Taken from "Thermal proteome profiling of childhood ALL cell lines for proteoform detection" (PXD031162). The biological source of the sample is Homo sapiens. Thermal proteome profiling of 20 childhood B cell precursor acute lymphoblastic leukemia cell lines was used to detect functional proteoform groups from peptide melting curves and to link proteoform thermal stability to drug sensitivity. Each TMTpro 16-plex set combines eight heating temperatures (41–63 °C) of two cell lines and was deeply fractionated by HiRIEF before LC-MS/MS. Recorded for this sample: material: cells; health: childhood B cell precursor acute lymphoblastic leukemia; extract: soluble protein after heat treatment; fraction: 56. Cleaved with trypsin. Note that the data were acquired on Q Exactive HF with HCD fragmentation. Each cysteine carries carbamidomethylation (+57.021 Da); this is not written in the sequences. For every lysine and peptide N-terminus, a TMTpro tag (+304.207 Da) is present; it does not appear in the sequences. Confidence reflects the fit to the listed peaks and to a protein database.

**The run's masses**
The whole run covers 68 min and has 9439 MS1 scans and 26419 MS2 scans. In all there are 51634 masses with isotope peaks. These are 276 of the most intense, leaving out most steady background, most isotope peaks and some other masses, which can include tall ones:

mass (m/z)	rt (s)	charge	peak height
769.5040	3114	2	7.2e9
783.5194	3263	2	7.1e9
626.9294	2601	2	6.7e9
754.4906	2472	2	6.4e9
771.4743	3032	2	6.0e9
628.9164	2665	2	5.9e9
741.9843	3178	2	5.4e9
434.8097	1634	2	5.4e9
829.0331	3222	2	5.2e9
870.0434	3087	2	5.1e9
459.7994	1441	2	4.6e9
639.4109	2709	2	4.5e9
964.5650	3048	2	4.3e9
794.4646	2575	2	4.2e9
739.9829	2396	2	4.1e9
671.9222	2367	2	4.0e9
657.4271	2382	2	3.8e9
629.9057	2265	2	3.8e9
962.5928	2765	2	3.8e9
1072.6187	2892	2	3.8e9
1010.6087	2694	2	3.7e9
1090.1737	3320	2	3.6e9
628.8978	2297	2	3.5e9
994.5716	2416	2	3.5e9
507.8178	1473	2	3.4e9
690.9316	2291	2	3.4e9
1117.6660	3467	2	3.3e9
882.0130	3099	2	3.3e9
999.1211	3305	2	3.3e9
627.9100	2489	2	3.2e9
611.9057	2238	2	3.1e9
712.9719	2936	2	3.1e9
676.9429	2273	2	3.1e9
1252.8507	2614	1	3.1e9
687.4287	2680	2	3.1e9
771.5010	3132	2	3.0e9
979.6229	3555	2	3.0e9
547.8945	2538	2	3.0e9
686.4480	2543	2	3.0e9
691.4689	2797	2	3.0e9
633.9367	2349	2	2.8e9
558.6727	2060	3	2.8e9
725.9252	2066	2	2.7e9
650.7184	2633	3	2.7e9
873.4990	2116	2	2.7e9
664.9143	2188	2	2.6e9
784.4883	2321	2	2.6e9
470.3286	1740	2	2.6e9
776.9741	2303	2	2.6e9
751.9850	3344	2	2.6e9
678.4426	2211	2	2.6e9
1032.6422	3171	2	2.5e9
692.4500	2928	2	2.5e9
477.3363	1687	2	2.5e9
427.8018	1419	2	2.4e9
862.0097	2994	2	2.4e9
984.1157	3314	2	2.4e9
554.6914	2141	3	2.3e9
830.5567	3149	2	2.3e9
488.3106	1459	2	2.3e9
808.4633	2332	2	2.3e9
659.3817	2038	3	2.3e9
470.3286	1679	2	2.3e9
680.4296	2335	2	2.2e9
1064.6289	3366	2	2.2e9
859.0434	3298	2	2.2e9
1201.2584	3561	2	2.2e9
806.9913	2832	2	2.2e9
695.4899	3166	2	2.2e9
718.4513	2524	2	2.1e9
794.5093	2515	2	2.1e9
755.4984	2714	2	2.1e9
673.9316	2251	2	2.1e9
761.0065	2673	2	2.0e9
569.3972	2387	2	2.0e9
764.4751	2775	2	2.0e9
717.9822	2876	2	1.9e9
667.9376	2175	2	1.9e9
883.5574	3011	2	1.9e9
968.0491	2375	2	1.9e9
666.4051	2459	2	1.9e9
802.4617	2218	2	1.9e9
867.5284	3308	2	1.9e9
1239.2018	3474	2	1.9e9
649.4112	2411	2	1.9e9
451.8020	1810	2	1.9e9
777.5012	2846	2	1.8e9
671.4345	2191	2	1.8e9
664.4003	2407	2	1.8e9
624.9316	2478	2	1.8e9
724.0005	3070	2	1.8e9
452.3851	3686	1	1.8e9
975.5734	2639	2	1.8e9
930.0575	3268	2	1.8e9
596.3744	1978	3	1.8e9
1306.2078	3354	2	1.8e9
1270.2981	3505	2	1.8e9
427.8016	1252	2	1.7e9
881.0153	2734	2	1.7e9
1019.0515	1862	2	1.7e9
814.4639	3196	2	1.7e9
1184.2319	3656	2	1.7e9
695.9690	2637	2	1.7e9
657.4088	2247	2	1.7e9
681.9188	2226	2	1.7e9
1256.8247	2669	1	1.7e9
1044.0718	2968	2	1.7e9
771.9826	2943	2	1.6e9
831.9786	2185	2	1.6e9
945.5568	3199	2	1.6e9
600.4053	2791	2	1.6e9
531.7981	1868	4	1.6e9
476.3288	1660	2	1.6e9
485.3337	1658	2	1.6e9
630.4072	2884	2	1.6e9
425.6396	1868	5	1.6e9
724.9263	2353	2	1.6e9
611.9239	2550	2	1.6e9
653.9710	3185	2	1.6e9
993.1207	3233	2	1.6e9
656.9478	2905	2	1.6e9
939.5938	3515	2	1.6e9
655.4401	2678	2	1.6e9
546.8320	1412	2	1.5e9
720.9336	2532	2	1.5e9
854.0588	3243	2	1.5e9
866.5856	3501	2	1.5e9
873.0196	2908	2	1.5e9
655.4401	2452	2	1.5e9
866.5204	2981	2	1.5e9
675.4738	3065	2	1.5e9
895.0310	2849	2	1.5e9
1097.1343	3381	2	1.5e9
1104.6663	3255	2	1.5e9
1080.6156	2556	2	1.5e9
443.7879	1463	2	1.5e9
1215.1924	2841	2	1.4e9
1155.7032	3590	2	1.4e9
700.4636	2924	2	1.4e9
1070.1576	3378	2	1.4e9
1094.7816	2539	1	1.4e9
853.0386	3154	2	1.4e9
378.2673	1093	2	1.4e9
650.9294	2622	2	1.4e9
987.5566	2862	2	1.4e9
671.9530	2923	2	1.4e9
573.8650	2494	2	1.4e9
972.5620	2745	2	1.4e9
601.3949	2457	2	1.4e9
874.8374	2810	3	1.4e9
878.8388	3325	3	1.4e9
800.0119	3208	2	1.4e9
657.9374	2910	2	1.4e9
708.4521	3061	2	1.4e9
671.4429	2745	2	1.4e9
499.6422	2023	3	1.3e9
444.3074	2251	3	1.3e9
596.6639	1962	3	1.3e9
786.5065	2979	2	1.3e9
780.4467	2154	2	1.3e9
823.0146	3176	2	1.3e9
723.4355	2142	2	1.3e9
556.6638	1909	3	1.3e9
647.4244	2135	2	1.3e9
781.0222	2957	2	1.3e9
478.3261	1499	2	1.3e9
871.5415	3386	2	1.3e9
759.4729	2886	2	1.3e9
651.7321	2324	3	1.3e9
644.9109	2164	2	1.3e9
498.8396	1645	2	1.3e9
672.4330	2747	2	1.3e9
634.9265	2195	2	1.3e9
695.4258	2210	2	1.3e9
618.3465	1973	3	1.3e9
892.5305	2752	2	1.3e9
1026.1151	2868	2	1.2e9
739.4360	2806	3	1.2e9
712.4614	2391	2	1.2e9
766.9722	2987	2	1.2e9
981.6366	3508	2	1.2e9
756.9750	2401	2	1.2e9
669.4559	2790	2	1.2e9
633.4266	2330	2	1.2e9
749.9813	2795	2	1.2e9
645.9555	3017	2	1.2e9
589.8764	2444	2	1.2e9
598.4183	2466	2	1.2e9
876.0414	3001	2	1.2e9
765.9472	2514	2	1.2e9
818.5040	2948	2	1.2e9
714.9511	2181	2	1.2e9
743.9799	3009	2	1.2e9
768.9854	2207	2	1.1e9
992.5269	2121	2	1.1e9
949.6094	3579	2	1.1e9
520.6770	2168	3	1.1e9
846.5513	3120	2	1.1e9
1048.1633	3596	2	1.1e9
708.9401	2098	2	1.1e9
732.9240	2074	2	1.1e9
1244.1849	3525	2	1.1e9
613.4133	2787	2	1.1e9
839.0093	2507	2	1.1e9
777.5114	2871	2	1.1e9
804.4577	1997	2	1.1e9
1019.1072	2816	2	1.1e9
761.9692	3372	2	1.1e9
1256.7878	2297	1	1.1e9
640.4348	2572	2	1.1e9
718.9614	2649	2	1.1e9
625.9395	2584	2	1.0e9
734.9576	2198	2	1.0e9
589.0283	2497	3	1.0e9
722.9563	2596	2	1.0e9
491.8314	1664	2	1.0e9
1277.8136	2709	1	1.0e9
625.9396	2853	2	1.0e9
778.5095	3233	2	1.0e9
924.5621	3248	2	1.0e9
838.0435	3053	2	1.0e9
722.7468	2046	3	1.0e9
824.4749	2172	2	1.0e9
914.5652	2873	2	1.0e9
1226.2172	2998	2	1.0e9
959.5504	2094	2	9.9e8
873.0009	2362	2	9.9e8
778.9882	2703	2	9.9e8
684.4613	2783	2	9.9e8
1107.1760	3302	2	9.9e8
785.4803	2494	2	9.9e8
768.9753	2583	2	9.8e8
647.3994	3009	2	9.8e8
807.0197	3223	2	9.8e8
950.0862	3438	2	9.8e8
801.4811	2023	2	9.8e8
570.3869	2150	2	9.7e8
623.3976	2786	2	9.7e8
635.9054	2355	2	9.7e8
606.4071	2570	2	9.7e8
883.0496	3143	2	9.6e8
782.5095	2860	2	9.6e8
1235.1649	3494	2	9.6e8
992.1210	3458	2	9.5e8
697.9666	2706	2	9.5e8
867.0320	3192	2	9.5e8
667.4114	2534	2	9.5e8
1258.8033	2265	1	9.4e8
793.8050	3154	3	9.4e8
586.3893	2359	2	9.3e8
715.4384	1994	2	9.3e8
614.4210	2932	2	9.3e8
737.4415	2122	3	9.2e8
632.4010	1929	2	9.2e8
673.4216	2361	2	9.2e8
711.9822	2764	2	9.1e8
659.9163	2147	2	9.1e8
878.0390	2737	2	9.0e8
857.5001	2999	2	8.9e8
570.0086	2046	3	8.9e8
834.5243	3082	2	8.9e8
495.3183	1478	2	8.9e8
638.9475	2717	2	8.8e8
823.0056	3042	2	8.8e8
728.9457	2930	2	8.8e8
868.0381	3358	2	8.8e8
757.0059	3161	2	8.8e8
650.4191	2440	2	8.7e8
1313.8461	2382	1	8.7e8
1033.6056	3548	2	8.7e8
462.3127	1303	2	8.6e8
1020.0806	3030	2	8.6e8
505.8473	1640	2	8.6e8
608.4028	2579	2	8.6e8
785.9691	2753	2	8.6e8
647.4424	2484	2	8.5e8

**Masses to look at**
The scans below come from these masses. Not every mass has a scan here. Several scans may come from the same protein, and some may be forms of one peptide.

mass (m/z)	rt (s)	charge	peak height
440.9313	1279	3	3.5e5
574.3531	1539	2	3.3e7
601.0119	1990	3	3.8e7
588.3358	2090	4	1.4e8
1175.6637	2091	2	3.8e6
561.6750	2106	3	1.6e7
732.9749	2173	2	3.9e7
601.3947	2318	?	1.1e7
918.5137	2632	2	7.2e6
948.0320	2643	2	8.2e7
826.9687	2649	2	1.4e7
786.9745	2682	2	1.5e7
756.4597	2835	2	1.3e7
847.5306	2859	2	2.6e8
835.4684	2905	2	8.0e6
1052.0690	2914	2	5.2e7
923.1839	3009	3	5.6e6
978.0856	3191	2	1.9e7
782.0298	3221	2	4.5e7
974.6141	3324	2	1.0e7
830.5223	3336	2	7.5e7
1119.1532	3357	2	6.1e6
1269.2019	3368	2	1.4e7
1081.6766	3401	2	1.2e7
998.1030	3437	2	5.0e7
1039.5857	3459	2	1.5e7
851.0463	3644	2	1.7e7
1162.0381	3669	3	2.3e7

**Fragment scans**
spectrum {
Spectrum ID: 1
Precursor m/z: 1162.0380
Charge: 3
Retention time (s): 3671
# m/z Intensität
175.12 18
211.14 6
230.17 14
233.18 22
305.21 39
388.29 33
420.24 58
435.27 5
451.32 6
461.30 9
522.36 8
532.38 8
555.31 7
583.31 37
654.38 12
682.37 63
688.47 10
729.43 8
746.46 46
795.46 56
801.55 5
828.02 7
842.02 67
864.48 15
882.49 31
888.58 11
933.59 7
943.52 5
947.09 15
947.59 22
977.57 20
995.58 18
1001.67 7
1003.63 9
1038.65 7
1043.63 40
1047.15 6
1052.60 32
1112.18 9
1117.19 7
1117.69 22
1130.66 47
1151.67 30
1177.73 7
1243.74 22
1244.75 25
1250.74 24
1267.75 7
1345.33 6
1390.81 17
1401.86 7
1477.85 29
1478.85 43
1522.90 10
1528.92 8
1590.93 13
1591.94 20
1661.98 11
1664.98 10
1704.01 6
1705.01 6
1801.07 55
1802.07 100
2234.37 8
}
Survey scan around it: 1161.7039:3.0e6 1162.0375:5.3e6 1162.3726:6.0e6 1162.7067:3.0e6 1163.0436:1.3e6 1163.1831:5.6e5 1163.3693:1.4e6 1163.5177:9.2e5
Peak identities:
  175.12 y(1)
  435.27 y(3)
  746.46 y(6)
  1043.63 y(9)
  1130.66 y(10)
  1243.74 y(11)
  1390.81 y(12)
  1477.85 y(13)
  1590.93 y(14)
  1704.01 y(15)
  1801.07 y(16)
  1117.19 y(17)²⁺
  420.24 b(1)
  583.31 b(2)
  682.37 b(3)
  795.46 b(4)
  882.49 b(5)
  995.58 b(6)
  1052.60 b(7)
  1151.67 b(8)
  1250.74 b(9)
  842.02 b(10)²⁺
  947.09 b(12)²⁺
  1003.63 b(13)²⁺
  1047.15 b(14)²⁺
  729.43 y(6)-NH3
  864.48 b(5)-H2O
  977.57 b(6)-H2O
  1038.65 b(14)-NH3²⁺
  1112.18 b(15)-NH3²⁺
  555.31 a(2)
  654.38 a(3)
  211.14 PL internal
  532.38 VK internal
  688.47 GVVK internal
  305.21 tag ion
  947.59 b(12)²⁺ isotope
  1117.69 y(17)²⁺ isotope
  1244.75 y(11) isotope
  1478.85 y(13) isotope
  1591.94 y(14) isotope
  1705.01 y(15) isotope
  1802.07 y(16) isotope
Peptide candidates:
* DYVISLGVVKPLLSFISPSIPITFLR picked at isotope +1 (prob. 99%)

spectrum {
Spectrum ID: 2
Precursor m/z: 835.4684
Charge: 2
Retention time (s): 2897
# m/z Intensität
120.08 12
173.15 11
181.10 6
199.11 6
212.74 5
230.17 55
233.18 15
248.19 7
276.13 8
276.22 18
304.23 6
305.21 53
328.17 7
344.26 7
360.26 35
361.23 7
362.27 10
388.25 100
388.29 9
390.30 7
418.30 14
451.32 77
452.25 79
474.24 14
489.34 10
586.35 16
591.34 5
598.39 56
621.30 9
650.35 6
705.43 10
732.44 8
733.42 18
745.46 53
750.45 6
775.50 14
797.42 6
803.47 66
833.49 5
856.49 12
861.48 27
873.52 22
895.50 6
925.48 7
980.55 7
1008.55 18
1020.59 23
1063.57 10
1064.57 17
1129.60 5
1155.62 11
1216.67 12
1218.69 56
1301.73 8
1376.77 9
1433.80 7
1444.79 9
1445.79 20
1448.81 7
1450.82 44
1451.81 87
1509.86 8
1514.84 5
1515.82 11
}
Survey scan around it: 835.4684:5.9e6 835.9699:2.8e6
Peak identities:
  451.32 y(1)
  598.39 y(2)
  745.46 y(3)
  873.52 y(4)
  1020.59 y(5)
  1218.69 y(7)
  452.25 b(1)
  650.35 b(3)
  797.42 b(4)
  925.48 b(5)
  856.49 y(4)-NH3
  586.35 b(3)-CH4SO
  733.42 b(4)-CH4SO
  861.48 b(5)-CH4SO
  1008.55 b(6)-CH4SO
  1155.62 b(7)-CH4SO
  803.47 precursor-CH4SO²⁺
  474.24 PTFQ internal
  621.30 PTFQF internal
  120.08 Imm-F
  305.21 tag ion
Peptide candidates:
* M[+15.9949]PTFQFFK (prob. 99%)

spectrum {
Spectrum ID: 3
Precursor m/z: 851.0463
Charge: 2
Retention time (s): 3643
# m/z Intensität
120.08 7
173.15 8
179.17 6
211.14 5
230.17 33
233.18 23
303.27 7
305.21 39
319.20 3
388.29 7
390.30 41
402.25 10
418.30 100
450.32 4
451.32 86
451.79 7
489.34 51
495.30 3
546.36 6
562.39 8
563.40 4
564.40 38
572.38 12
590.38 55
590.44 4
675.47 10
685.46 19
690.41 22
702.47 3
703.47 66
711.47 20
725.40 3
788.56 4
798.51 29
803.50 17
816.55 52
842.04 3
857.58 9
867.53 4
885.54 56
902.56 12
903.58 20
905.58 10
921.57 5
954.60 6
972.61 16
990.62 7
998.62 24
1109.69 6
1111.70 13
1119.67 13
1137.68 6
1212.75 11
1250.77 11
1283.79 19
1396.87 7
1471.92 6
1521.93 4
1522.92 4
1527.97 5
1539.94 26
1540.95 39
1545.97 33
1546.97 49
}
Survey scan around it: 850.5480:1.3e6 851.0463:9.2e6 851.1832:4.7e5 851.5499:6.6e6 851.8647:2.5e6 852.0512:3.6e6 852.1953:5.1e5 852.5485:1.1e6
Peak identities:
  451.32 y(1)
  564.40 y(2)
  711.47 y(3)
  798.51 y(4)
  885.54 y(5)
  998.62 y(6)
  1111.70 y(7)
  1212.75 y(8)
  1283.79 y(9)
  418.30 b(1)
  489.34 b(2)
  590.38 b(3)
  703.47 b(4)
  816.55 b(5)
  903.58 b(6)
  990.62 b(7)
  1137.68 b(8)
  1250.77 b(9)
  867.53 y(5)-H2O
  572.38 b(3)-H2O
  685.46 b(4)-H2O
  972.61 b(7)-H2O
  1119.67 b(8)-H2O
  390.30 a(1)
  562.39 a(3)
  675.47 a(4)
  788.56 a(5)
  1109.69 a(8)
  842.04 precursor-H2O²⁺
  120.08 Imm-F
  305.21 tag ion
Peptide candidates:
* IATLISSFLK (prob. 99%)

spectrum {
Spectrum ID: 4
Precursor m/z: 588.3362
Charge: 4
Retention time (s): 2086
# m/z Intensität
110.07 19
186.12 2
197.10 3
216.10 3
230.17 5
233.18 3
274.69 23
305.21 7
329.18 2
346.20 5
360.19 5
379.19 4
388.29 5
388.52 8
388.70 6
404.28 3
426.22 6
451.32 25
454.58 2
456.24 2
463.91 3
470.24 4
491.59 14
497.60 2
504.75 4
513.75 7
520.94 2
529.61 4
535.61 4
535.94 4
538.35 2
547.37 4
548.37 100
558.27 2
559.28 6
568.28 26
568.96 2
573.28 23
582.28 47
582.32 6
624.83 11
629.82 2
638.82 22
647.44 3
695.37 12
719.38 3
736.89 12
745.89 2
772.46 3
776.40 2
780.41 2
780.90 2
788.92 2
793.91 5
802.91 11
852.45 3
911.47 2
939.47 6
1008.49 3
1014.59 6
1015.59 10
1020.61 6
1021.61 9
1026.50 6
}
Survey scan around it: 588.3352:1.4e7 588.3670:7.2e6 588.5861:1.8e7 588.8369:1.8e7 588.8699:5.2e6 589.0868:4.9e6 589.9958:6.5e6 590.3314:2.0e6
Peak identities:
  451.32 y(1)
  548.37 y(2)
  274.69 y(2)²⁺
  647.44 y(3)
  582.32 b(3)
  719.38 b(4)
  360.19 b(4)²⁺
  776.40 b(5)
  388.70 b(5)²⁺
  939.47 b(6)
  470.24 b(6)²⁺
  1026.50 b(7)
  513.75 b(7)²⁺
  582.28 b(8)²⁺
  388.52 b(8)³⁺
  638.82 b(9)²⁺
  426.22 b(9)³⁺
  695.37 b(10)²⁺
  463.91 b(10)³⁺
  745.89 b(11)²⁺
  497.60 b(11)³⁺
  802.91 b(12)²⁺
  535.61 b(12)³⁺
  852.45 b(13)²⁺
  1008.49 b(7)-H2O
  504.75 b(7)-H2O²⁺
  573.28 b(8)-H2O²⁺
  629.82 b(9)-H2O²⁺
  736.89 b(11)-H2O²⁺
  793.91 b(12)-H2O²⁺
  911.47 a(6)
  216.10 TN internal
  329.18 LTN internal
  110.07 Imm-H
  305.21 tag ion
  535.94 b(12)³⁺ isotope
Peptide candidates:
* YGGHGYSHILTNVVPK (prob. 99%)

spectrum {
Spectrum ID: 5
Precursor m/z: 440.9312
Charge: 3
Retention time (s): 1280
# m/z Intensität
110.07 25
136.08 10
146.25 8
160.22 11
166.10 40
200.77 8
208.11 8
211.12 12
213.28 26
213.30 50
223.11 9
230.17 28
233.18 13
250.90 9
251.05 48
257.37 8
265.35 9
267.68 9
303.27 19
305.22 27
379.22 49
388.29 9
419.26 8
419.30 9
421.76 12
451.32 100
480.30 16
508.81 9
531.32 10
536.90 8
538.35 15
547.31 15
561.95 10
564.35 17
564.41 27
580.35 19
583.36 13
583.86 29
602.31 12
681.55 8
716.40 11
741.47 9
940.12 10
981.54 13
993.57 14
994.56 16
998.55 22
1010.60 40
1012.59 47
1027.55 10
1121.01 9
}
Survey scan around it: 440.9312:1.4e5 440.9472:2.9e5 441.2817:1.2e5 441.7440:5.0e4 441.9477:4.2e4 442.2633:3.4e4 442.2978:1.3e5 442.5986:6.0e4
Peak identities: nothing assigned
Peptide candidates: unknown

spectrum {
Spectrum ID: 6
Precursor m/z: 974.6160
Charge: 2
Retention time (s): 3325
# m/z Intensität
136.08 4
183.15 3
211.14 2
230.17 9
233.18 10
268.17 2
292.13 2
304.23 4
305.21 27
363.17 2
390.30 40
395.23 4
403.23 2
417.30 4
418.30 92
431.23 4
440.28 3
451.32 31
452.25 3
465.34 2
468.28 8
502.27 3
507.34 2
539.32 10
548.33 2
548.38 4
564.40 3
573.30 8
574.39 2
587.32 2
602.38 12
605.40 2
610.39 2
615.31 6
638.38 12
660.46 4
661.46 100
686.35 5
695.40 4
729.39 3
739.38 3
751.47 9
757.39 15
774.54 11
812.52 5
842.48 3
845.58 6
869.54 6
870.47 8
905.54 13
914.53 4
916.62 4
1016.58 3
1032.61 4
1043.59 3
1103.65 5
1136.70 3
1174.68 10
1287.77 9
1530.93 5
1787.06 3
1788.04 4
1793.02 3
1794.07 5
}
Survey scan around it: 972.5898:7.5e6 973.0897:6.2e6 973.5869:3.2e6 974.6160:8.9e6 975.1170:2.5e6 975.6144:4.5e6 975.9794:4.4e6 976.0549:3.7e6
Peak identities:
  451.32 y(1)
  564.40 y(2)
  661.46 y(3)
  774.54 y(4)
  845.58 y(5)
  916.62 y(6)
  1136.70 y(8)
  1530.93 y(12)
  418.30 b(1)
  602.38 b(3)
  812.52 b(5)
  869.54 b(6)
  1032.61 b(7)
  1103.65 b(8)
  1174.68 b(9)
  1287.77 b(10)
  390.30 a(1)
  574.39 a(3)
  183.15 PL-CO internal
  211.14 PL internal
  268.17 PLG internal
  292.13 GYA internal
  363.17 GYAA internal
  395.23 PSPL internal
  431.23 PLGY internal
  452.25 PSPLG internal
  502.27 PLGYA internal
  573.30 PLGYAA internal
  615.31 PSPLGY internal
  136.08 Imm-Y
  305.21 tag ion
Peptide candidates:
* IPSPLGYAAIPIK (prob. 99%)

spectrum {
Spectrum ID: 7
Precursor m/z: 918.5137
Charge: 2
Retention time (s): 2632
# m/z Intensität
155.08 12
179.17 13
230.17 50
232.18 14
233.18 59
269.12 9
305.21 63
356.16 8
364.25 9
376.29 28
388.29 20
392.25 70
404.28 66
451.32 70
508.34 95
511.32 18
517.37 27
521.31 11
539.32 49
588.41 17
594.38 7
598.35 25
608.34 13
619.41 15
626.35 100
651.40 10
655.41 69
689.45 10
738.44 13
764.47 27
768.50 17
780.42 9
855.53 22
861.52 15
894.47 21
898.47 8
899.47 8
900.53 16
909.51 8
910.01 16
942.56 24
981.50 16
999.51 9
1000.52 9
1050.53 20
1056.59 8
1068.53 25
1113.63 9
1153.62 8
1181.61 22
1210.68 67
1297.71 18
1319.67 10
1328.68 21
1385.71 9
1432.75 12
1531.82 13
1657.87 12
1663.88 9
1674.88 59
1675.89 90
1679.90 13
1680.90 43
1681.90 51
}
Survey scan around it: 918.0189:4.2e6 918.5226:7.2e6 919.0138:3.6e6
Peak identities:
  451.32 y(1)
  508.34 y(2)
  655.41 y(3)
  768.50 y(4)
  855.53 y(5)
  942.56 y(6)
  1113.63 y(8)
  1210.68 y(9)
  1297.71 y(10)
  392.25 b(1)
  539.32 b(2)
  626.35 b(3)
  780.42 b(5)
  894.47 b(6)
  981.50 b(7)
  1068.53 b(8)
  1181.61 b(9)
  1328.68 b(10)
  1385.71 b(11)
  521.31 b(2)-H2O
  608.34 b(3)-H2O
  364.25 a(1)
  511.32 a(2)
  598.35 a(3)
  1153.62 a(9)
  909.51 precursor-H2O²⁺
  910.01 precursor-NH3²⁺
  155.08 PG internal
  269.12 PGN internal
  356.16 SPGN internal
  305.21 tag ion
Peptide candidates:
* SFSPGNSSLFGK (prob. 99%)

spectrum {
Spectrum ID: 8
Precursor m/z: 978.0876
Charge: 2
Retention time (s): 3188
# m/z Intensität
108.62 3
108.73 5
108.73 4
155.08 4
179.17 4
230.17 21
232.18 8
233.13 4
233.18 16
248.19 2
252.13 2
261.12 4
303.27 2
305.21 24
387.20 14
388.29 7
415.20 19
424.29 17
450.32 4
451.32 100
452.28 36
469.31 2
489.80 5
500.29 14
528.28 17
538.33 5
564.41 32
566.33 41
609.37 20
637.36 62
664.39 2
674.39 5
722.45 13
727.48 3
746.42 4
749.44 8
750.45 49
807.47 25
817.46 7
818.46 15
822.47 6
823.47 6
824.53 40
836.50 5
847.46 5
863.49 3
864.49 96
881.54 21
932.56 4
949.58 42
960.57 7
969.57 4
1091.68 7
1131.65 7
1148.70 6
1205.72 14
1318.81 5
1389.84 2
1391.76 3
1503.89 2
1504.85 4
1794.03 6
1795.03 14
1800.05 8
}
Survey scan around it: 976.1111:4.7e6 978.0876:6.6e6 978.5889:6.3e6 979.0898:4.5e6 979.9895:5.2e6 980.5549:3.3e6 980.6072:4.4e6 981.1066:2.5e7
Peak identities:
  451.32 y(1)
  564.41 y(2)
  824.53 y(4)
  881.54 y(5)
  489.80 y(6)²⁺
  1091.68 y(7)
  1148.70 y(8)
  1205.72 y(9)
  1318.81 y(10)
  1389.84 y(11)
  1503.89 y(12)
  452.28 b(1)
  566.33 b(2)
  637.36 b(3)
  750.45 b(4)
  807.47 b(5)
  864.49 b(6)
  1131.65 b(9)
  1391.76 b(11)
  1504.85 b(12)
  847.46 b(6)-NH3
  424.29 a(1)
  538.33 a(2)
  609.37 a(3)
  722.45 a(4)
  836.50 a(6)
  969.57 precursor-NH3²⁺
  155.08 PG internal
  233.13 PY-CO internal
  252.13 PGP internal
  261.12 PY internal
  415.20 PGPY internal
  528.28 PGPYI internal
  305.21 tag ion
Peptide candidates:
* FNALGGLPGPYIK (prob. 99%)

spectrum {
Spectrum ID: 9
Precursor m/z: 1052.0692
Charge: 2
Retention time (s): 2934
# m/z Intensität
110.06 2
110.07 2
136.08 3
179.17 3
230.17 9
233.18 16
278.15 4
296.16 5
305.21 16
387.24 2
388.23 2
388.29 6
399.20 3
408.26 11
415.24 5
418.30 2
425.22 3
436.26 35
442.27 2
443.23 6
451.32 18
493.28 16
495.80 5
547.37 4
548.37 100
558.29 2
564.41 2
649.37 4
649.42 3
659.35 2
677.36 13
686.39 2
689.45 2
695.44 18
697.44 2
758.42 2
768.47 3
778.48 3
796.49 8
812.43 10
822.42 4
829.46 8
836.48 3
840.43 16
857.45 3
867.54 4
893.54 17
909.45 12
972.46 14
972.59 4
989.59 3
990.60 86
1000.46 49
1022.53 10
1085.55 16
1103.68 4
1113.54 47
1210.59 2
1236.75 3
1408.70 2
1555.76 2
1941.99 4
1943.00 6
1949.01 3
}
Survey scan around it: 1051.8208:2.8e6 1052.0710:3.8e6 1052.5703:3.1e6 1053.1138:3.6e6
Peak identities:
  451.32 y(1)
  548.37 y(2)
  695.44 y(3)
  796.49 y(4)
  893.54 y(5)
  990.60 y(6)
  495.80 y(6)²⁺
  1103.68 y(7)
  436.26 b(1)
  493.28 b(2)
  677.36 b(4)
  840.43 b(5)
  1000.46 b(6)
  1113.54 b(7)
  1210.59 b(8)
  1408.70 b(10)
  1555.76 b(11)
  778.48 y(4)-H2O
  972.59 y(6)-H2O
  659.35 b(4)-H2O
  822.42 b(5)-H2O
  408.26 a(1)
  649.37 a(4)
  812.43 a(5)
  972.46 a(6)
  1085.55 a(7)
  278.15 PPT-H2O internal
  296.16 PPT internal
  443.23 PPTF internal
  136.08 Imm-Y
  305.21 tag ion
Peptide candidates:
* MGPSYCLPPTFPK (prob. 99%)

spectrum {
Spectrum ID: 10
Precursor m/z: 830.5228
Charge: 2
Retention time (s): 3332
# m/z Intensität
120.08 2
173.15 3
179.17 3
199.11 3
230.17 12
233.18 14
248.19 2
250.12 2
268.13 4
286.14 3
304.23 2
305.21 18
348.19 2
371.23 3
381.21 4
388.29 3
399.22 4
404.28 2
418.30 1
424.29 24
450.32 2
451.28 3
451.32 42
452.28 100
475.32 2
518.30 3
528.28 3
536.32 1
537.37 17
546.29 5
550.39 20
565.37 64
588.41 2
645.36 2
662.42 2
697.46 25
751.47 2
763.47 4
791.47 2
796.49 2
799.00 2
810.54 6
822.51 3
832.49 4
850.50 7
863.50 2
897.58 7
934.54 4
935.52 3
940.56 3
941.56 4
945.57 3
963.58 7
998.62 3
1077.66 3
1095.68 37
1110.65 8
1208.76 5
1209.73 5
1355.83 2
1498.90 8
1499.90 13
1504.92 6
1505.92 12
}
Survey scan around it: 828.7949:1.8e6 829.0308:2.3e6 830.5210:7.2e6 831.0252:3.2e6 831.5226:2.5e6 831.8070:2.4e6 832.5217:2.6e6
Peak identities:
  451.32 y(1)
  550.39 y(2)
  697.46 y(3)
  810.54 y(4)
  897.58 y(5)
  998.62 y(6)
  1095.68 y(7)
  1208.76 y(8)
  452.28 b(1)
  565.37 b(2)
  662.42 b(3)
  763.47 b(4)
  850.50 b(5)
  963.58 b(6)
  1110.65 b(7)
  1209.73 b(8)
  1077.66 y(7)-H2O
  832.49 b(5)-H2O
  945.57 b(6)-H2O
  424.29 a(1)
  537.37 a(2)
  822.51 a(5)
  199.11 PT internal
  268.13 PTS-H2O internal
  286.14 PTS internal
  348.19 SIF internal
  399.22 IPTS internal
  546.29 PTSIF internal
  645.36 PTSIFV internal
  120.08 Imm-F
  305.21 tag ion
Peptide candidates:
* FIPTSIFVK (prob. 99%)

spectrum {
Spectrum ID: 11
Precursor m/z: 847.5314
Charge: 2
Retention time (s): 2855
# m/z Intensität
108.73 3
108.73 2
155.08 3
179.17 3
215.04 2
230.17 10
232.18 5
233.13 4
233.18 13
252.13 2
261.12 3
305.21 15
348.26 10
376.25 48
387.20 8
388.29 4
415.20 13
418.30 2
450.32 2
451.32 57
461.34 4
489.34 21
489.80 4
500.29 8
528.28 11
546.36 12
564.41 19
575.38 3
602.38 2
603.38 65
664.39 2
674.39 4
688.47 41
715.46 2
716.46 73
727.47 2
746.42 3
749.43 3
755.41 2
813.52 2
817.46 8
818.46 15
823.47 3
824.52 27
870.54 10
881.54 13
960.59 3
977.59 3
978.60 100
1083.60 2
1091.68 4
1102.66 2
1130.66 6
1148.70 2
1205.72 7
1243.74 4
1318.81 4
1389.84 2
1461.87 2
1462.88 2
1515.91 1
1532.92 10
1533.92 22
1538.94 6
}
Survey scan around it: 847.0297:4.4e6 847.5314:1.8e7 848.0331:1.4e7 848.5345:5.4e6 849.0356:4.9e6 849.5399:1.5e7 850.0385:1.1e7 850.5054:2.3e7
Against scan 8, the neutral mass is about 261.11 Da lighter. The peaks in common include scan 8's y(2), y(4), y(5), y(6)²⁺, y(7), y(8), y(9) and y(10). Moved by the same mass: scan 8's b(3) to 376.25 (b(1) here), b(4) to 489.34 (b(2) here), b(5) to 546.36 (b(3) here), b(6) to 603.38 (b(4) here), b(9) to 870.54 (b(7) here).
Peak identities:
  451.32 y(1)
  564.41 y(2)
  727.47 y(3)
  824.52 y(4)
  881.54 y(5)
  978.60 y(6)
  489.80 y(6)²⁺
  1091.68 y(7)
  1148.70 y(8)
  1205.72 y(9)
  1318.81 y(10)
  376.25 b(1)
  489.34 b(2)
  546.36 b(3)
  603.38 b(4)
  716.46 b(5)
  813.52 b(6)
  870.54 b(7)
  1130.66 b(9)
  1243.74 b(10)
  348.26 a(1)
  461.34 a(2)
  575.38 a(4)
  688.47 a(5)
  1102.66 a(9)
  155.08 PG internal
  233.13 PY-CO internal
  252.13 PGP internal
  261.12 PY internal
  415.20 PGPY internal
  528.28 PGPYI internal
  305.21 tag ion
Peptide candidates:
* ALGGLPGPYIK (prob. 99%)

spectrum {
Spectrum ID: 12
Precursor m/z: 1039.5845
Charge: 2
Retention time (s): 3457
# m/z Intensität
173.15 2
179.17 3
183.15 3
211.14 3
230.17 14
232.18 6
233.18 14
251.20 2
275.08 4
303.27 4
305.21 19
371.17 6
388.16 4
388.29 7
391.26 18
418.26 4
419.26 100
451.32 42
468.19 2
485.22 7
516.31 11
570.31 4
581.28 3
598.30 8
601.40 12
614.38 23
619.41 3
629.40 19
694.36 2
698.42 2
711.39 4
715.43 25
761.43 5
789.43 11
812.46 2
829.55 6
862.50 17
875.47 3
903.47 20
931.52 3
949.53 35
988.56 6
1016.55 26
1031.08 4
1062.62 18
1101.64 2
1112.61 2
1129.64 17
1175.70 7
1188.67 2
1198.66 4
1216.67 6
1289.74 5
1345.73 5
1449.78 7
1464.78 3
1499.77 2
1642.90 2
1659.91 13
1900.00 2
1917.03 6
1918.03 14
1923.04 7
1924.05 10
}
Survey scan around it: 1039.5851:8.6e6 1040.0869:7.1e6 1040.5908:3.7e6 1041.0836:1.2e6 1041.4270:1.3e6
Peak identities:
  451.32 y(1)
  614.38 y(2)
  715.43 y(3)
  862.50 y(4)
  949.53 y(5)
  1062.62 y(6)
  1175.70 y(7)
  1289.74 y(8)
  1449.78 y(9)
  1659.91 y(11)
  419.26 b(1)
  516.31 b(2)
  629.40 b(3)
  789.43 b(4)
  903.47 b(5)
  1016.55 b(6)
  1129.64 b(7)
  1216.67 b(8)
  1464.78 b(10)
  931.52 y(5)-H2O
  1642.90 y(11)-NH3
  1112.61 b(7)-NH3
  1198.66 b(8)-H2O
  1345.73 b(9)-H2O
  391.26 a(1)
  601.40 a(3)
  761.43 a(4)
  875.47 a(5)
  988.56 a(6)
  1101.64 a(7)
  1188.67 a(8)
  1031.08 precursor-NH3²⁺
  183.15 PL-CO internal
  211.14 PL internal
  275.08 CN internal
  371.17 PLC internal
  388.16 LCN internal
  485.22 PLCN internal
  598.30 PLCNL internal
  711.39 PLCNLL internal
  305.21 tag ion
Peptide candidates:
* NPLCNLLSFTYK (prob. 99%)

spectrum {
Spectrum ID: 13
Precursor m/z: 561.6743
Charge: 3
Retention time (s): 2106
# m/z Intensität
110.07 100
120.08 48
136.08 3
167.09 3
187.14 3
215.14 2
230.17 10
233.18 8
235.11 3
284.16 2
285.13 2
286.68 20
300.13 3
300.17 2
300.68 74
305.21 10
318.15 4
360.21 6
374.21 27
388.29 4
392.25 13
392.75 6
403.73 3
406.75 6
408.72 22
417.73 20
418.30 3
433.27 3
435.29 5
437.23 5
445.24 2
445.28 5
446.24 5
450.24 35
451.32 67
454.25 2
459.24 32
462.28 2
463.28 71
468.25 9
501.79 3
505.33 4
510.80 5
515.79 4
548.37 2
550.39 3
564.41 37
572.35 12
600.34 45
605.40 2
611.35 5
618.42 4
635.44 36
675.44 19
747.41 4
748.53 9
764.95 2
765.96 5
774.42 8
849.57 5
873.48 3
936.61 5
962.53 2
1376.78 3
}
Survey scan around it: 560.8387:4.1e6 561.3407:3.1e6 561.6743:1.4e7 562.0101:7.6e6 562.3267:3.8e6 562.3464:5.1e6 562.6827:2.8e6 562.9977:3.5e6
Peak identities:
  451.32 y(1)
  564.41 y(2)
  635.44 y(3)
  748.53 y(4)
  849.57 y(5)
  936.61 y(6)
  392.25 b(1)
  463.28 b(2)
  600.34 b(3)
  300.68 b(3)²⁺
  747.41 b(4)
  374.21 b(4)²⁺
  417.73 b(5)²⁺
  468.25 b(6)²⁺
  618.42 y(3)-NH3
  445.28 b(2)-H2O
  408.72 b(5)-H2O²⁺
  459.24 b(6)-H2O²⁺
  515.79 b(7)-H2O²⁺
  435.29 a(2)
  572.35 a(3)
  187.14 TL-CO internal
  215.14 TL internal
  235.11 FS internal
  285.13 HF internal
  110.07 Imm-H
  120.08 Imm-F
  305.21 tag ion
Peptide candidates:
* SAHFSTLAIK (prob. 99%)

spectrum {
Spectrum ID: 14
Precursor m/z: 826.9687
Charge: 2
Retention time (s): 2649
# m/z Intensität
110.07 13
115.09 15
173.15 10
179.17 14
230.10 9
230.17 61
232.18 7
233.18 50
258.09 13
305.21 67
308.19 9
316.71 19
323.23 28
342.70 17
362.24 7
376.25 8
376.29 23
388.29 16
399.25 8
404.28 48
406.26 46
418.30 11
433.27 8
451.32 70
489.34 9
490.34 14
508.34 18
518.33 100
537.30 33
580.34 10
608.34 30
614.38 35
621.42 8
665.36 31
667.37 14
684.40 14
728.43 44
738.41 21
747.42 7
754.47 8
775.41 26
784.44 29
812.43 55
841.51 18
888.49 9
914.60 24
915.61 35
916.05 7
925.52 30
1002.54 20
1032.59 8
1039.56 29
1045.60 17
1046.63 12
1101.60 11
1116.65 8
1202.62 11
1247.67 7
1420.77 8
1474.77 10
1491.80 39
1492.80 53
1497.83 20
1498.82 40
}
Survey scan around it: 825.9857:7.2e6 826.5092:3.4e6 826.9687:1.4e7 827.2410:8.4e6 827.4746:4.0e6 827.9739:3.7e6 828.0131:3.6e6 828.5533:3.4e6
Peak identities:
  451.32 y(1)
  614.38 y(2)
  728.43 y(3)
  841.51 y(4)
  1045.60 y(6)
  1116.65 y(7)
  1247.67 y(8)
  406.26 b(1)
  537.30 b(2)
  608.34 b(3)
  665.36 b(4)
  812.43 b(5)
  925.52 b(6)
  1039.56 b(7)
  1202.62 b(8)
  580.34 a(3)
  784.44 a(5)
  305.21 tag ion
Peptide candidates:
* TMAGFINYK (prob. 99%)

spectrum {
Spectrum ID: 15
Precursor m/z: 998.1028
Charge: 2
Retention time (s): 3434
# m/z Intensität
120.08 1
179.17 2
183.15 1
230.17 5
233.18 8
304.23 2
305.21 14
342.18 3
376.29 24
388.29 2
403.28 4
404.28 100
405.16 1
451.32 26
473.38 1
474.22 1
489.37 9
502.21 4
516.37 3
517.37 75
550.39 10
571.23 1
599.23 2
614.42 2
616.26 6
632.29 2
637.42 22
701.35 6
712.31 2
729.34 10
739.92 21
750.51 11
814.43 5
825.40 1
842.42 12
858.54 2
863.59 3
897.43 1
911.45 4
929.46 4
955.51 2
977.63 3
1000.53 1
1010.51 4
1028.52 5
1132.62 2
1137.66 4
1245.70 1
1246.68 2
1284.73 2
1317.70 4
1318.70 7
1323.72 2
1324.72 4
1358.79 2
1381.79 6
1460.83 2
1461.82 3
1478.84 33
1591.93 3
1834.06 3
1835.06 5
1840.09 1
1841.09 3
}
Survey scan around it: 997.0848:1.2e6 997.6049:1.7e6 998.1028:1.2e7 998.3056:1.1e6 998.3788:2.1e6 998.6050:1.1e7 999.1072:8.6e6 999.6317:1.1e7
Peak identities:
  451.32 y(1)
  550.39 y(2)
  637.42 y(3)
  750.51 y(4)
  863.59 y(5)
  977.63 y(6)
  1137.66 y(7)
  1284.73 y(8)
  1381.79 y(9)
  1478.84 y(10)
  739.92 y(10)²⁺
  1591.93 y(11)
  404.28 b(1)
  517.37 b(2)
  614.42 b(3)
  858.54 b(5)
  1132.62 b(7)
  1245.70 b(8)
  1358.79 b(9)
  1460.83 y(10)-H2O
  1461.82 y(10)-NH3
  376.29 a(1)
  489.37 a(2)
  342.18 PPF internal
  405.16 PFC internal
  502.21 PPFC internal
  616.26 PPFCN internal
  632.29 PFCNL internal
  729.34 PPFCNL internal
  120.08 Imm-F
  305.21 tag ion
Peptide candidates:
* VIPPFCNLLSVK (prob. 99%)

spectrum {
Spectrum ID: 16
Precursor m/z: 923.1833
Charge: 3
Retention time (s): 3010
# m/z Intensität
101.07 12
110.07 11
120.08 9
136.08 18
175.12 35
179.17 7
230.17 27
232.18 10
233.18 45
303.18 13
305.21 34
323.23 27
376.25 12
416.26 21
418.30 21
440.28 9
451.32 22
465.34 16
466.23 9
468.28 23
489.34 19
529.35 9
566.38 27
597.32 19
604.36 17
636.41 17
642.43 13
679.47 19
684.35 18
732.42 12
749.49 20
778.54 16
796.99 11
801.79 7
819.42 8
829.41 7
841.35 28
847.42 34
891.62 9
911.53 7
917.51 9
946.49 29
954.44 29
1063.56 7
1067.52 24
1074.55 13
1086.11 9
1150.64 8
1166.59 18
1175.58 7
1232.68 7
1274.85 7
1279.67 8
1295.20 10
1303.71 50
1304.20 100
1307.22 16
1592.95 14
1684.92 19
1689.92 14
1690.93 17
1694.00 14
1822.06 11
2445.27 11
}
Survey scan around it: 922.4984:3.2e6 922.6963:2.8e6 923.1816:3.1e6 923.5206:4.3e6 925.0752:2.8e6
Peak identities:
  175.12 y(1)
  303.18 y(2)
  416.26 y(3)
  529.35 y(4)
  642.43 y(5)
  1274.85 y(8)
  1592.95 y(11)
  1694.00 y(12)
  1822.06 y(13)
  911.53 y(13)²⁺
  1086.11 y(16)²⁺
  1150.64 y(17)²⁺
  468.28 b(1)
  597.32 b(2)
  684.35 b(3)
  847.42 b(4)
  946.49 b(5)
  1074.55 b(6)
  1063.56 b(13)²⁺
  829.41 b(4)-H2O
  440.28 a(1)
  819.42 a(4)
  917.51 precursor-NH3³⁺
  101.07 Imm-Q
  136.08 Imm-Y
  305.21 tag ion
Peptide candidates:
* YESYVQTGCTSLKLILQR (prob. 99%)

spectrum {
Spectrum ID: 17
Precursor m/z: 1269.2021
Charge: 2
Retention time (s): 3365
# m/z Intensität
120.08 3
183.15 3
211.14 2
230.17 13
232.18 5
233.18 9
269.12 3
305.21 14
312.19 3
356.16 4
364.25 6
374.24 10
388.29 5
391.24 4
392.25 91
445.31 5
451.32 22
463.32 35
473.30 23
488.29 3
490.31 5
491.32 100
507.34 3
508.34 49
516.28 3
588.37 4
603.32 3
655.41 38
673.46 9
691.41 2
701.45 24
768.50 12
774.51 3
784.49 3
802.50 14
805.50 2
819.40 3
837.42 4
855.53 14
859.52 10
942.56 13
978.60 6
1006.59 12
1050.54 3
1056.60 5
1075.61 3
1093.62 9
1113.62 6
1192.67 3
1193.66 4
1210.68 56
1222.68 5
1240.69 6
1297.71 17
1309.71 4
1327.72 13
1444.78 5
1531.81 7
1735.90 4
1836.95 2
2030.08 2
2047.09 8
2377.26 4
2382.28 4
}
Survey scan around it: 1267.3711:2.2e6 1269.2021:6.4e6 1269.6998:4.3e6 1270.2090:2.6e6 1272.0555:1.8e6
Against scan 7, this peptide measures about 701.38 Da heavier. The peaks in common include that scan's y(2), y(3), y(4), y(5), y(6), y(8), y(9) and y(10). Shifted by that mass: that scan's b(2) to 1240.69 (b(9) here), b(3) to 1327.72 (b(10) here).
Peak identities:
  451.32 y(1)
  508.34 y(2)
  655.41 y(3)
  768.50 y(4)
  855.53 y(5)
  942.56 y(6)
  1056.60 y(7)
  1113.62 y(8)
  1210.68 y(9)
  1297.71 y(10)
  1444.78 y(11)
  1531.81 y(12)
  1735.90 y(14)
  1836.95 y(15)
  2047.09 y(17)
  392.25 b(1)
  491.32 b(2)
  588.37 b(3)
  701.45 b(4)
  802.50 b(5)
  859.52 b(6)
  1006.59 b(7)
  1093.62 b(8)
  1240.69 b(9)
  1327.72 b(10)
  1192.67 y(9)-H2O
  473.30 b(2)-H2O
  784.49 b(5)-H2O
  1075.61 b(8)-H2O
  1222.68 b(9)-H2O
  1309.71 b(10)-H2O
  364.25 a(1)
  463.32 a(2)
  673.46 a(4)
  774.51 a(5)
  978.60 a(7)
  183.15 PL-CO internal
  211.14 PL internal
  269.12 PGN internal
  312.19 PLT internal
  356.16 SPGN internal
  516.28 PLTGF internal
  603.32 PLTGFS internal
  120.08 Imm-F
  305.21 tag ion
Peptide candidates:
* SVPLTGFSFSPGNSSLFGK (prob. 99%)

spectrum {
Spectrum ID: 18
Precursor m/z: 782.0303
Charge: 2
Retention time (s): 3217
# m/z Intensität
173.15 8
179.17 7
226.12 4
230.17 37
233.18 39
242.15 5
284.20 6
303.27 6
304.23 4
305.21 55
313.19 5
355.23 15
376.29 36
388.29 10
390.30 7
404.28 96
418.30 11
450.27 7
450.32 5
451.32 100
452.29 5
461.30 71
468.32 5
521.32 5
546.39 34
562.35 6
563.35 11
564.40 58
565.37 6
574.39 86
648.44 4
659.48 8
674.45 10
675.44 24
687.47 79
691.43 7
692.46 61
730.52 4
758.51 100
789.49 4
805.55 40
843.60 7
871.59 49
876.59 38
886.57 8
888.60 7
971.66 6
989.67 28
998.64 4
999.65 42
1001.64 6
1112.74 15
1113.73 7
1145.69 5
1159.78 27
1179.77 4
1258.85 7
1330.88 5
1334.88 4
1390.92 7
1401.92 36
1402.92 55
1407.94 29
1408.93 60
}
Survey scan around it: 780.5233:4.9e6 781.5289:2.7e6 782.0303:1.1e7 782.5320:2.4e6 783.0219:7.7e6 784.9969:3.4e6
Peak identities:
  451.32 y(1)
  564.40 y(2)
  692.46 y(3)
  805.55 y(4)
  876.59 y(5)
  989.67 y(6)
  1159.78 y(8)
  404.28 b(1)
  461.30 b(2)
  574.39 b(3)
  687.47 b(4)
  758.51 b(5)
  871.59 b(6)
  999.65 b(7)
  1112.74 b(8)
  674.45 y(3)-H2O
  675.44 y(3)-NH3
  376.29 a(1)
  546.39 a(3)
  659.48 a(4)
  730.52 a(5)
  843.60 a(6)
  971.66 a(7)
  242.15 IQ internal
  284.20 GIL internal
  313.19 AIQ internal
  355.23 IQL internal
  305.21 tag ion
Peptide candidates:
* VGILAIQLK (prob. 99%)

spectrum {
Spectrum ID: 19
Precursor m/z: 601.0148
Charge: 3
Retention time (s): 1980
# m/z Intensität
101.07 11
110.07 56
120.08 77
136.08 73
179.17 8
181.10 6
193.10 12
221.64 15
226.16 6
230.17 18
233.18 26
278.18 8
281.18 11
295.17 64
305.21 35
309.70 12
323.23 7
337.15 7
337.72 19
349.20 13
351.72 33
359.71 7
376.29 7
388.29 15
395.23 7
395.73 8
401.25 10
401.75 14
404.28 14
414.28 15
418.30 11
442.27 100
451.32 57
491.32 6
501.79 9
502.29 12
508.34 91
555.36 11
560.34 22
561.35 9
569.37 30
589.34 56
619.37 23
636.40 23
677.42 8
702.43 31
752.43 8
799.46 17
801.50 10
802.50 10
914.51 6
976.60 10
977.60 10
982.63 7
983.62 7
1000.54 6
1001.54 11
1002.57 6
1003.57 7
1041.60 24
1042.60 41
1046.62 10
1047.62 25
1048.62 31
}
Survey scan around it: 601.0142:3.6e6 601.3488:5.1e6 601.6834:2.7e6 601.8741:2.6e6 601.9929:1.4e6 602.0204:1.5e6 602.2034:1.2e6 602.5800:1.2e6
Peak identities:
  451.32 y(1)
  226.16 y(1)²⁺
  508.34 y(2)
  636.40 y(3)
  799.46 y(4)
  1000.54 y(7)
  442.27 b(1)
  221.64 b(1)²⁺
  589.34 b(2)
  295.17 b(2)²⁺
  702.43 b(3)
  351.72 b(3)²⁺
  801.50 b(4)
  401.25 b(4)²⁺
  1002.57 b(7)
  501.79 b(7)²⁺
  491.32 y(2)-NH3
  619.37 y(3)-NH3
  414.28 a(1)
  561.35 a(2)
  101.07 Imm-Q
  110.07 Imm-H
  120.08 Imm-F
  136.08 Imm-Y
  305.21 tag ion
  802.50 b(4) isotope
  1003.57 b(7) isotope
Peptide candidates:
* HFLVSGGYQGK (prob. 99%)

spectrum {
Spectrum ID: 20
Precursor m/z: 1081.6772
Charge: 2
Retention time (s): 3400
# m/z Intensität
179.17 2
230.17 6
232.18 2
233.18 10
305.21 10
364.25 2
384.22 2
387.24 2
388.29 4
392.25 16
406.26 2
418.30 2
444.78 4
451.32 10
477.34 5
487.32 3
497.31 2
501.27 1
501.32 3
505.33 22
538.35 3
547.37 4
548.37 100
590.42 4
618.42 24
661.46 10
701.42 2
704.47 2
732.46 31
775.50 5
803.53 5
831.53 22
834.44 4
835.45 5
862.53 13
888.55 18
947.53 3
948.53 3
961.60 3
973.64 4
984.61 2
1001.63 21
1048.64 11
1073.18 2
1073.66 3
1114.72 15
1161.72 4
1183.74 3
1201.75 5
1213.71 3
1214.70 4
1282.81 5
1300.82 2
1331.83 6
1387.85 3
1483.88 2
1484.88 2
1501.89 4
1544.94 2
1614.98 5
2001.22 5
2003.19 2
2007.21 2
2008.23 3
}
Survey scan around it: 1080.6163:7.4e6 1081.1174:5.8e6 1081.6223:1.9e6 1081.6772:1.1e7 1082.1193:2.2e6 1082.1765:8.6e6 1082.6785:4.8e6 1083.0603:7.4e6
Peak identities:
  451.32 y(1)
  548.37 y(2)
  661.46 y(3)
  775.50 y(4)
  862.53 y(5)
  961.60 y(6)
  1048.64 y(7)
  1161.72 y(8)
  1331.83 y(10)
  1544.94 y(12)
  392.25 b(1)
  505.33 b(2)
  618.42 b(3)
  732.46 b(4)
  831.53 b(5)
  888.55 b(6)
  1001.63 b(7)
  1114.72 b(8)
  1201.75 b(9)
  1300.82 b(10)
  1387.85 b(11)
  1501.89 b(12)
  1614.98 b(13)
  487.32 b(2)-H2O
  984.61 b(7)-NH3
  1183.74 b(9)-H2O
  1282.81 b(10)-H2O
  1483.88 b(12)-H2O
  364.25 a(1)
  477.34 a(2)
  590.42 a(3)
  704.47 a(4)
  803.53 a(5)
  973.64 a(7)
  384.22 INVG internal
  305.21 tag ion
  1484.88 b(12)-H2O isotope
Peptide candidates:
* SLINVGLISVSNLPK (prob. 99%)

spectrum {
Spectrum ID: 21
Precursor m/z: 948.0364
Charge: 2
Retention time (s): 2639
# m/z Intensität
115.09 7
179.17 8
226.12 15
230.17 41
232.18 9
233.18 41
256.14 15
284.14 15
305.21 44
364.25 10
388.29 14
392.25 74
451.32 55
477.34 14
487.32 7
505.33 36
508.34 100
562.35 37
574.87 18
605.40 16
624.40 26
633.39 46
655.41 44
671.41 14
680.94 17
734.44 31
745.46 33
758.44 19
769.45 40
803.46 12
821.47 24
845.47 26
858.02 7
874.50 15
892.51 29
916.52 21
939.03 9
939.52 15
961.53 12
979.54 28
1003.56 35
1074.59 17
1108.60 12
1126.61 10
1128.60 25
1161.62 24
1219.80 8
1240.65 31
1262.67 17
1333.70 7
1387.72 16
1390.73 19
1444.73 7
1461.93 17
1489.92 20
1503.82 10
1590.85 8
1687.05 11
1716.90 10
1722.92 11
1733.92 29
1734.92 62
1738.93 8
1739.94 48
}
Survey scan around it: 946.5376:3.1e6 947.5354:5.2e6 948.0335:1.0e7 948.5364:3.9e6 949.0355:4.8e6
Peak identities:
  451.32 y(1)
  508.34 y(2)
  655.41 y(3)
  769.45 y(4)
  916.52 y(5)
  1003.56 y(6)
  1074.59 y(7)
  1161.62 y(8)
  1262.67 y(9)
  1333.70 y(10)
  1390.73 y(11)
  1503.82 y(12)
  392.25 b(1)
  505.33 b(2)
  562.35 b(3)
  633.39 b(4)
  734.44 b(5)
  821.47 b(6)
  892.51 b(7)
  979.54 b(8)
  1126.61 b(9)
  1240.65 b(10)
  1387.72 b(11)
  1444.73 b(12)
  487.32 b(2)-H2O
  803.46 b(6)-H2O
  874.50 b(7)-H2O
  961.53 b(8)-H2O
  1108.60 b(9)-H2O
  364.25 a(1)
  477.34 a(2)
  605.40 a(4)
  939.03 precursor-H2O²⁺
  939.52 precursor-NH3²⁺
  305.21 tag ion
Peptide candidates:
* SLGATSASFNFGK (prob. 90%)

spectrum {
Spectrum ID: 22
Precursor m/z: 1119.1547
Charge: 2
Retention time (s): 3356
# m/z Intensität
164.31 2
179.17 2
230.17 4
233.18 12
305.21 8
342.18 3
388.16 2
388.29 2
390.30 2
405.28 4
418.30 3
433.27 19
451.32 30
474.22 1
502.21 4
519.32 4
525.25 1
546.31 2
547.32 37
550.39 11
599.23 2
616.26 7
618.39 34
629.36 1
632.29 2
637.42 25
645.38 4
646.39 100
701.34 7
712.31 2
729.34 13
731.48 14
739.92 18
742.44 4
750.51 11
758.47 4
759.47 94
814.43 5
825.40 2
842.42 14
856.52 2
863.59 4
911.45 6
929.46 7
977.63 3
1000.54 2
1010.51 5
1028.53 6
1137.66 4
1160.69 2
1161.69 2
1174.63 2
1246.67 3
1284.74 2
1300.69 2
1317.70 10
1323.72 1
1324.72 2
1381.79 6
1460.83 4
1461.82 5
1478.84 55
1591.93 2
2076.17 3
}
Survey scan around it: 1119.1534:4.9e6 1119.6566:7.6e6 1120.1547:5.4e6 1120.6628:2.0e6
Compared with scan 15, the neutral mass is about 242.10 Da heavier. Recurring here: scan 15's y(5), y(6), y(7), y(8), y(9), y(10), y(10)²⁺ and y(11). Shifted by that mass: scan 15's b(1) to 646.39 (b(3) here), b(2) to 759.47 (b(4) here), b(3) to 856.52 (b(5) here).
Peak identities:
  451.32 y(1)
  550.39 y(2)
  637.42 y(3)
  750.51 y(4)
  863.59 y(5)
  977.63 y(6)
  1137.66 y(7)
  1284.74 y(8)
  1381.79 y(9)
  1478.84 y(10)
  739.92 y(10)²⁺
  1591.93 y(11)
  433.27 b(1)
  547.32 b(2)
  646.39 b(3)
  759.47 b(4)
  856.52 b(5)
  1460.83 y(10)-H2O
  1461.82 y(10)-NH3
  629.36 b(3)-NH3
  742.44 b(4)-NH3
  405.28 a(1)
  519.32 a(2)
  618.39 a(3)
  731.48 a(4)
  342.18 PPF internal
  388.16 CNL internal
  502.21 PPFC internal
  616.26 PPFCN internal
  632.29 PFCNL internal
  729.34 PPFCNL internal
  305.21 tag ion
Peptide candidates:
* QNVIPPFCNLLSVK (prob. 99%)

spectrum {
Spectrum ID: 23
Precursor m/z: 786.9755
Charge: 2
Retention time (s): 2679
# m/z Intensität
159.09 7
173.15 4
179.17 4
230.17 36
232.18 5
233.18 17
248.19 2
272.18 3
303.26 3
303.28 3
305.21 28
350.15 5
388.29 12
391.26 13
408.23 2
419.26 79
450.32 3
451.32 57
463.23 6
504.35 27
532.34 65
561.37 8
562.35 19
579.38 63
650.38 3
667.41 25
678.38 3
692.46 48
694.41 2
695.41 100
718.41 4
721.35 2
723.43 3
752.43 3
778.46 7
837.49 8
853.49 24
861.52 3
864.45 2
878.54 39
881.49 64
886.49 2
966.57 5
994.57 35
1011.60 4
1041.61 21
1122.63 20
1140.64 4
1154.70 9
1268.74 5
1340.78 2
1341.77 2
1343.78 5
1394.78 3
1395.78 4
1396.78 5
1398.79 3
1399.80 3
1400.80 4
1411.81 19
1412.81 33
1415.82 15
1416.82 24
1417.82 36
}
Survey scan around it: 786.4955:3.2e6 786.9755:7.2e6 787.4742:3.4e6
Peak identities:
  451.32 y(1)
  579.38 y(2)
  692.46 y(3)
  878.54 y(4)
  1041.61 y(5)
  1154.70 y(6)
  419.26 b(1)
  532.34 b(2)
  695.41 b(3)
  881.49 b(4)
  994.57 b(5)
  1122.63 b(6)
  561.37 y(2)-H2O
  562.35 y(2)-NH3
  861.52 y(4)-NH3
  678.38 b(3)-NH3
  864.45 b(4)-NH3
  391.26 a(1)
  504.35 a(2)
  667.41 a(3)
  853.49 a(4)
  966.57 a(5)
  778.46 precursor-NH3²⁺
  350.15 YW internal
  463.23 LYW internal
  159.09 Imm-W
  305.21 tag ion
Peptide candidates:
* NLYWIQK (prob. 99%)

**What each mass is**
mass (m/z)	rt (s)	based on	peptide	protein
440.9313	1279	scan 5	unknown	-
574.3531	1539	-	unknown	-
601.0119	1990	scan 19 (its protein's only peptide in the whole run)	HFLVSGGYQGK	THEMIS2 (rests on one peptide)
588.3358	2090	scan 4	YGGHGYSHILTNVVPK	PTER
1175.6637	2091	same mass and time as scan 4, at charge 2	YGGHGYSHILTNVVPK	PTER
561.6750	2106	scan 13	SAHFSTLAIK	OGT
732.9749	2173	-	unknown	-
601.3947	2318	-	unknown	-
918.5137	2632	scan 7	SFSPGNSSLFGK	NUP50
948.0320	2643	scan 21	SLGATSASFNFGK	NUP50
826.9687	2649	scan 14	TMAGFINYK	TRAPPC11
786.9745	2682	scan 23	NLYWIQK	PTER
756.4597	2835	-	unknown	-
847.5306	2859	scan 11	ALGGLPGPYIK	ITPA
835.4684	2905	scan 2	M[+15.9949]PTFQFFK	TXN
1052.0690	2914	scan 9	MGPSYCLPPTFPK	PFAS
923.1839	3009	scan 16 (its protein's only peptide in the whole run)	YESYVQTGCTSLKLILQR	KATNB1 (rests on one peptide)
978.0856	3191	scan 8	FNALGGLPGPYIK	ITPA
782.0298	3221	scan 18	VGILAIQLK	TRAPPC11
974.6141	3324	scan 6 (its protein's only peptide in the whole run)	IPSPLGYAAIPIK	RRP7A (rests on one peptide)
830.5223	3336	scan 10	FIPTSIFVK	TRAPPC11
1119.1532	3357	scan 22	QNVIPPFCNLLSVK	KPNA3
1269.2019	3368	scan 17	SVPLTGFSFSPGNSSLFGK	NUP50
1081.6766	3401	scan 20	SLINVGLISVSNLPK	ANP32B
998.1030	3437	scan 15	VIPPFCNLLSVK	KPNA3
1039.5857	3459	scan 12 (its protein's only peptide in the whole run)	NPLCNLLSFTYK	CENPO (rests on one peptide)
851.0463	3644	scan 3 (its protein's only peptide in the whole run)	IATLISSFLK	PGM3 (rests on one peptide)
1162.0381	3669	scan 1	DYVISLGVVKPLLSFISPSIPITFLR picked at isotope +1	KPNA3 (or a close relative)

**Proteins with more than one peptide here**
- Scans 1, 15 and 22: 3 peptides of Importin subunit alpha-4 (KPNA3, O00505). These scans cover residues 193-218 and 410-423 of its 521 residues. 1 of the peptides could also come from a close relative.
- Scans 4 and 23: 2 peptides of N-acetyltaurine hydrolase (PTER, Q96BW5). These scans cover residues 56-62 and 308-323 of its 349 residues.
- Scans 7, 17 and 21: 3 peptides of Nuclear pore complex protein Nup50 (NUP50, Q9UKX7). These scans cover residues 263-275 and 287-305 of its 468 residues.
- Scans 8 and 11: 2 peptides of Inosine triphosphate pyrophosphatase (ITPA, Q9BY32). These scans cover residues 77-89 of its 194 residues.
- Scans 10, 14 and 18: 3 peptides of Trafficking protein particle complex subunit 11 (TRAPPC11, Q7Z392). These scans cover residues 269-277, 414-422 and 1111-1119 of its 1133 residues.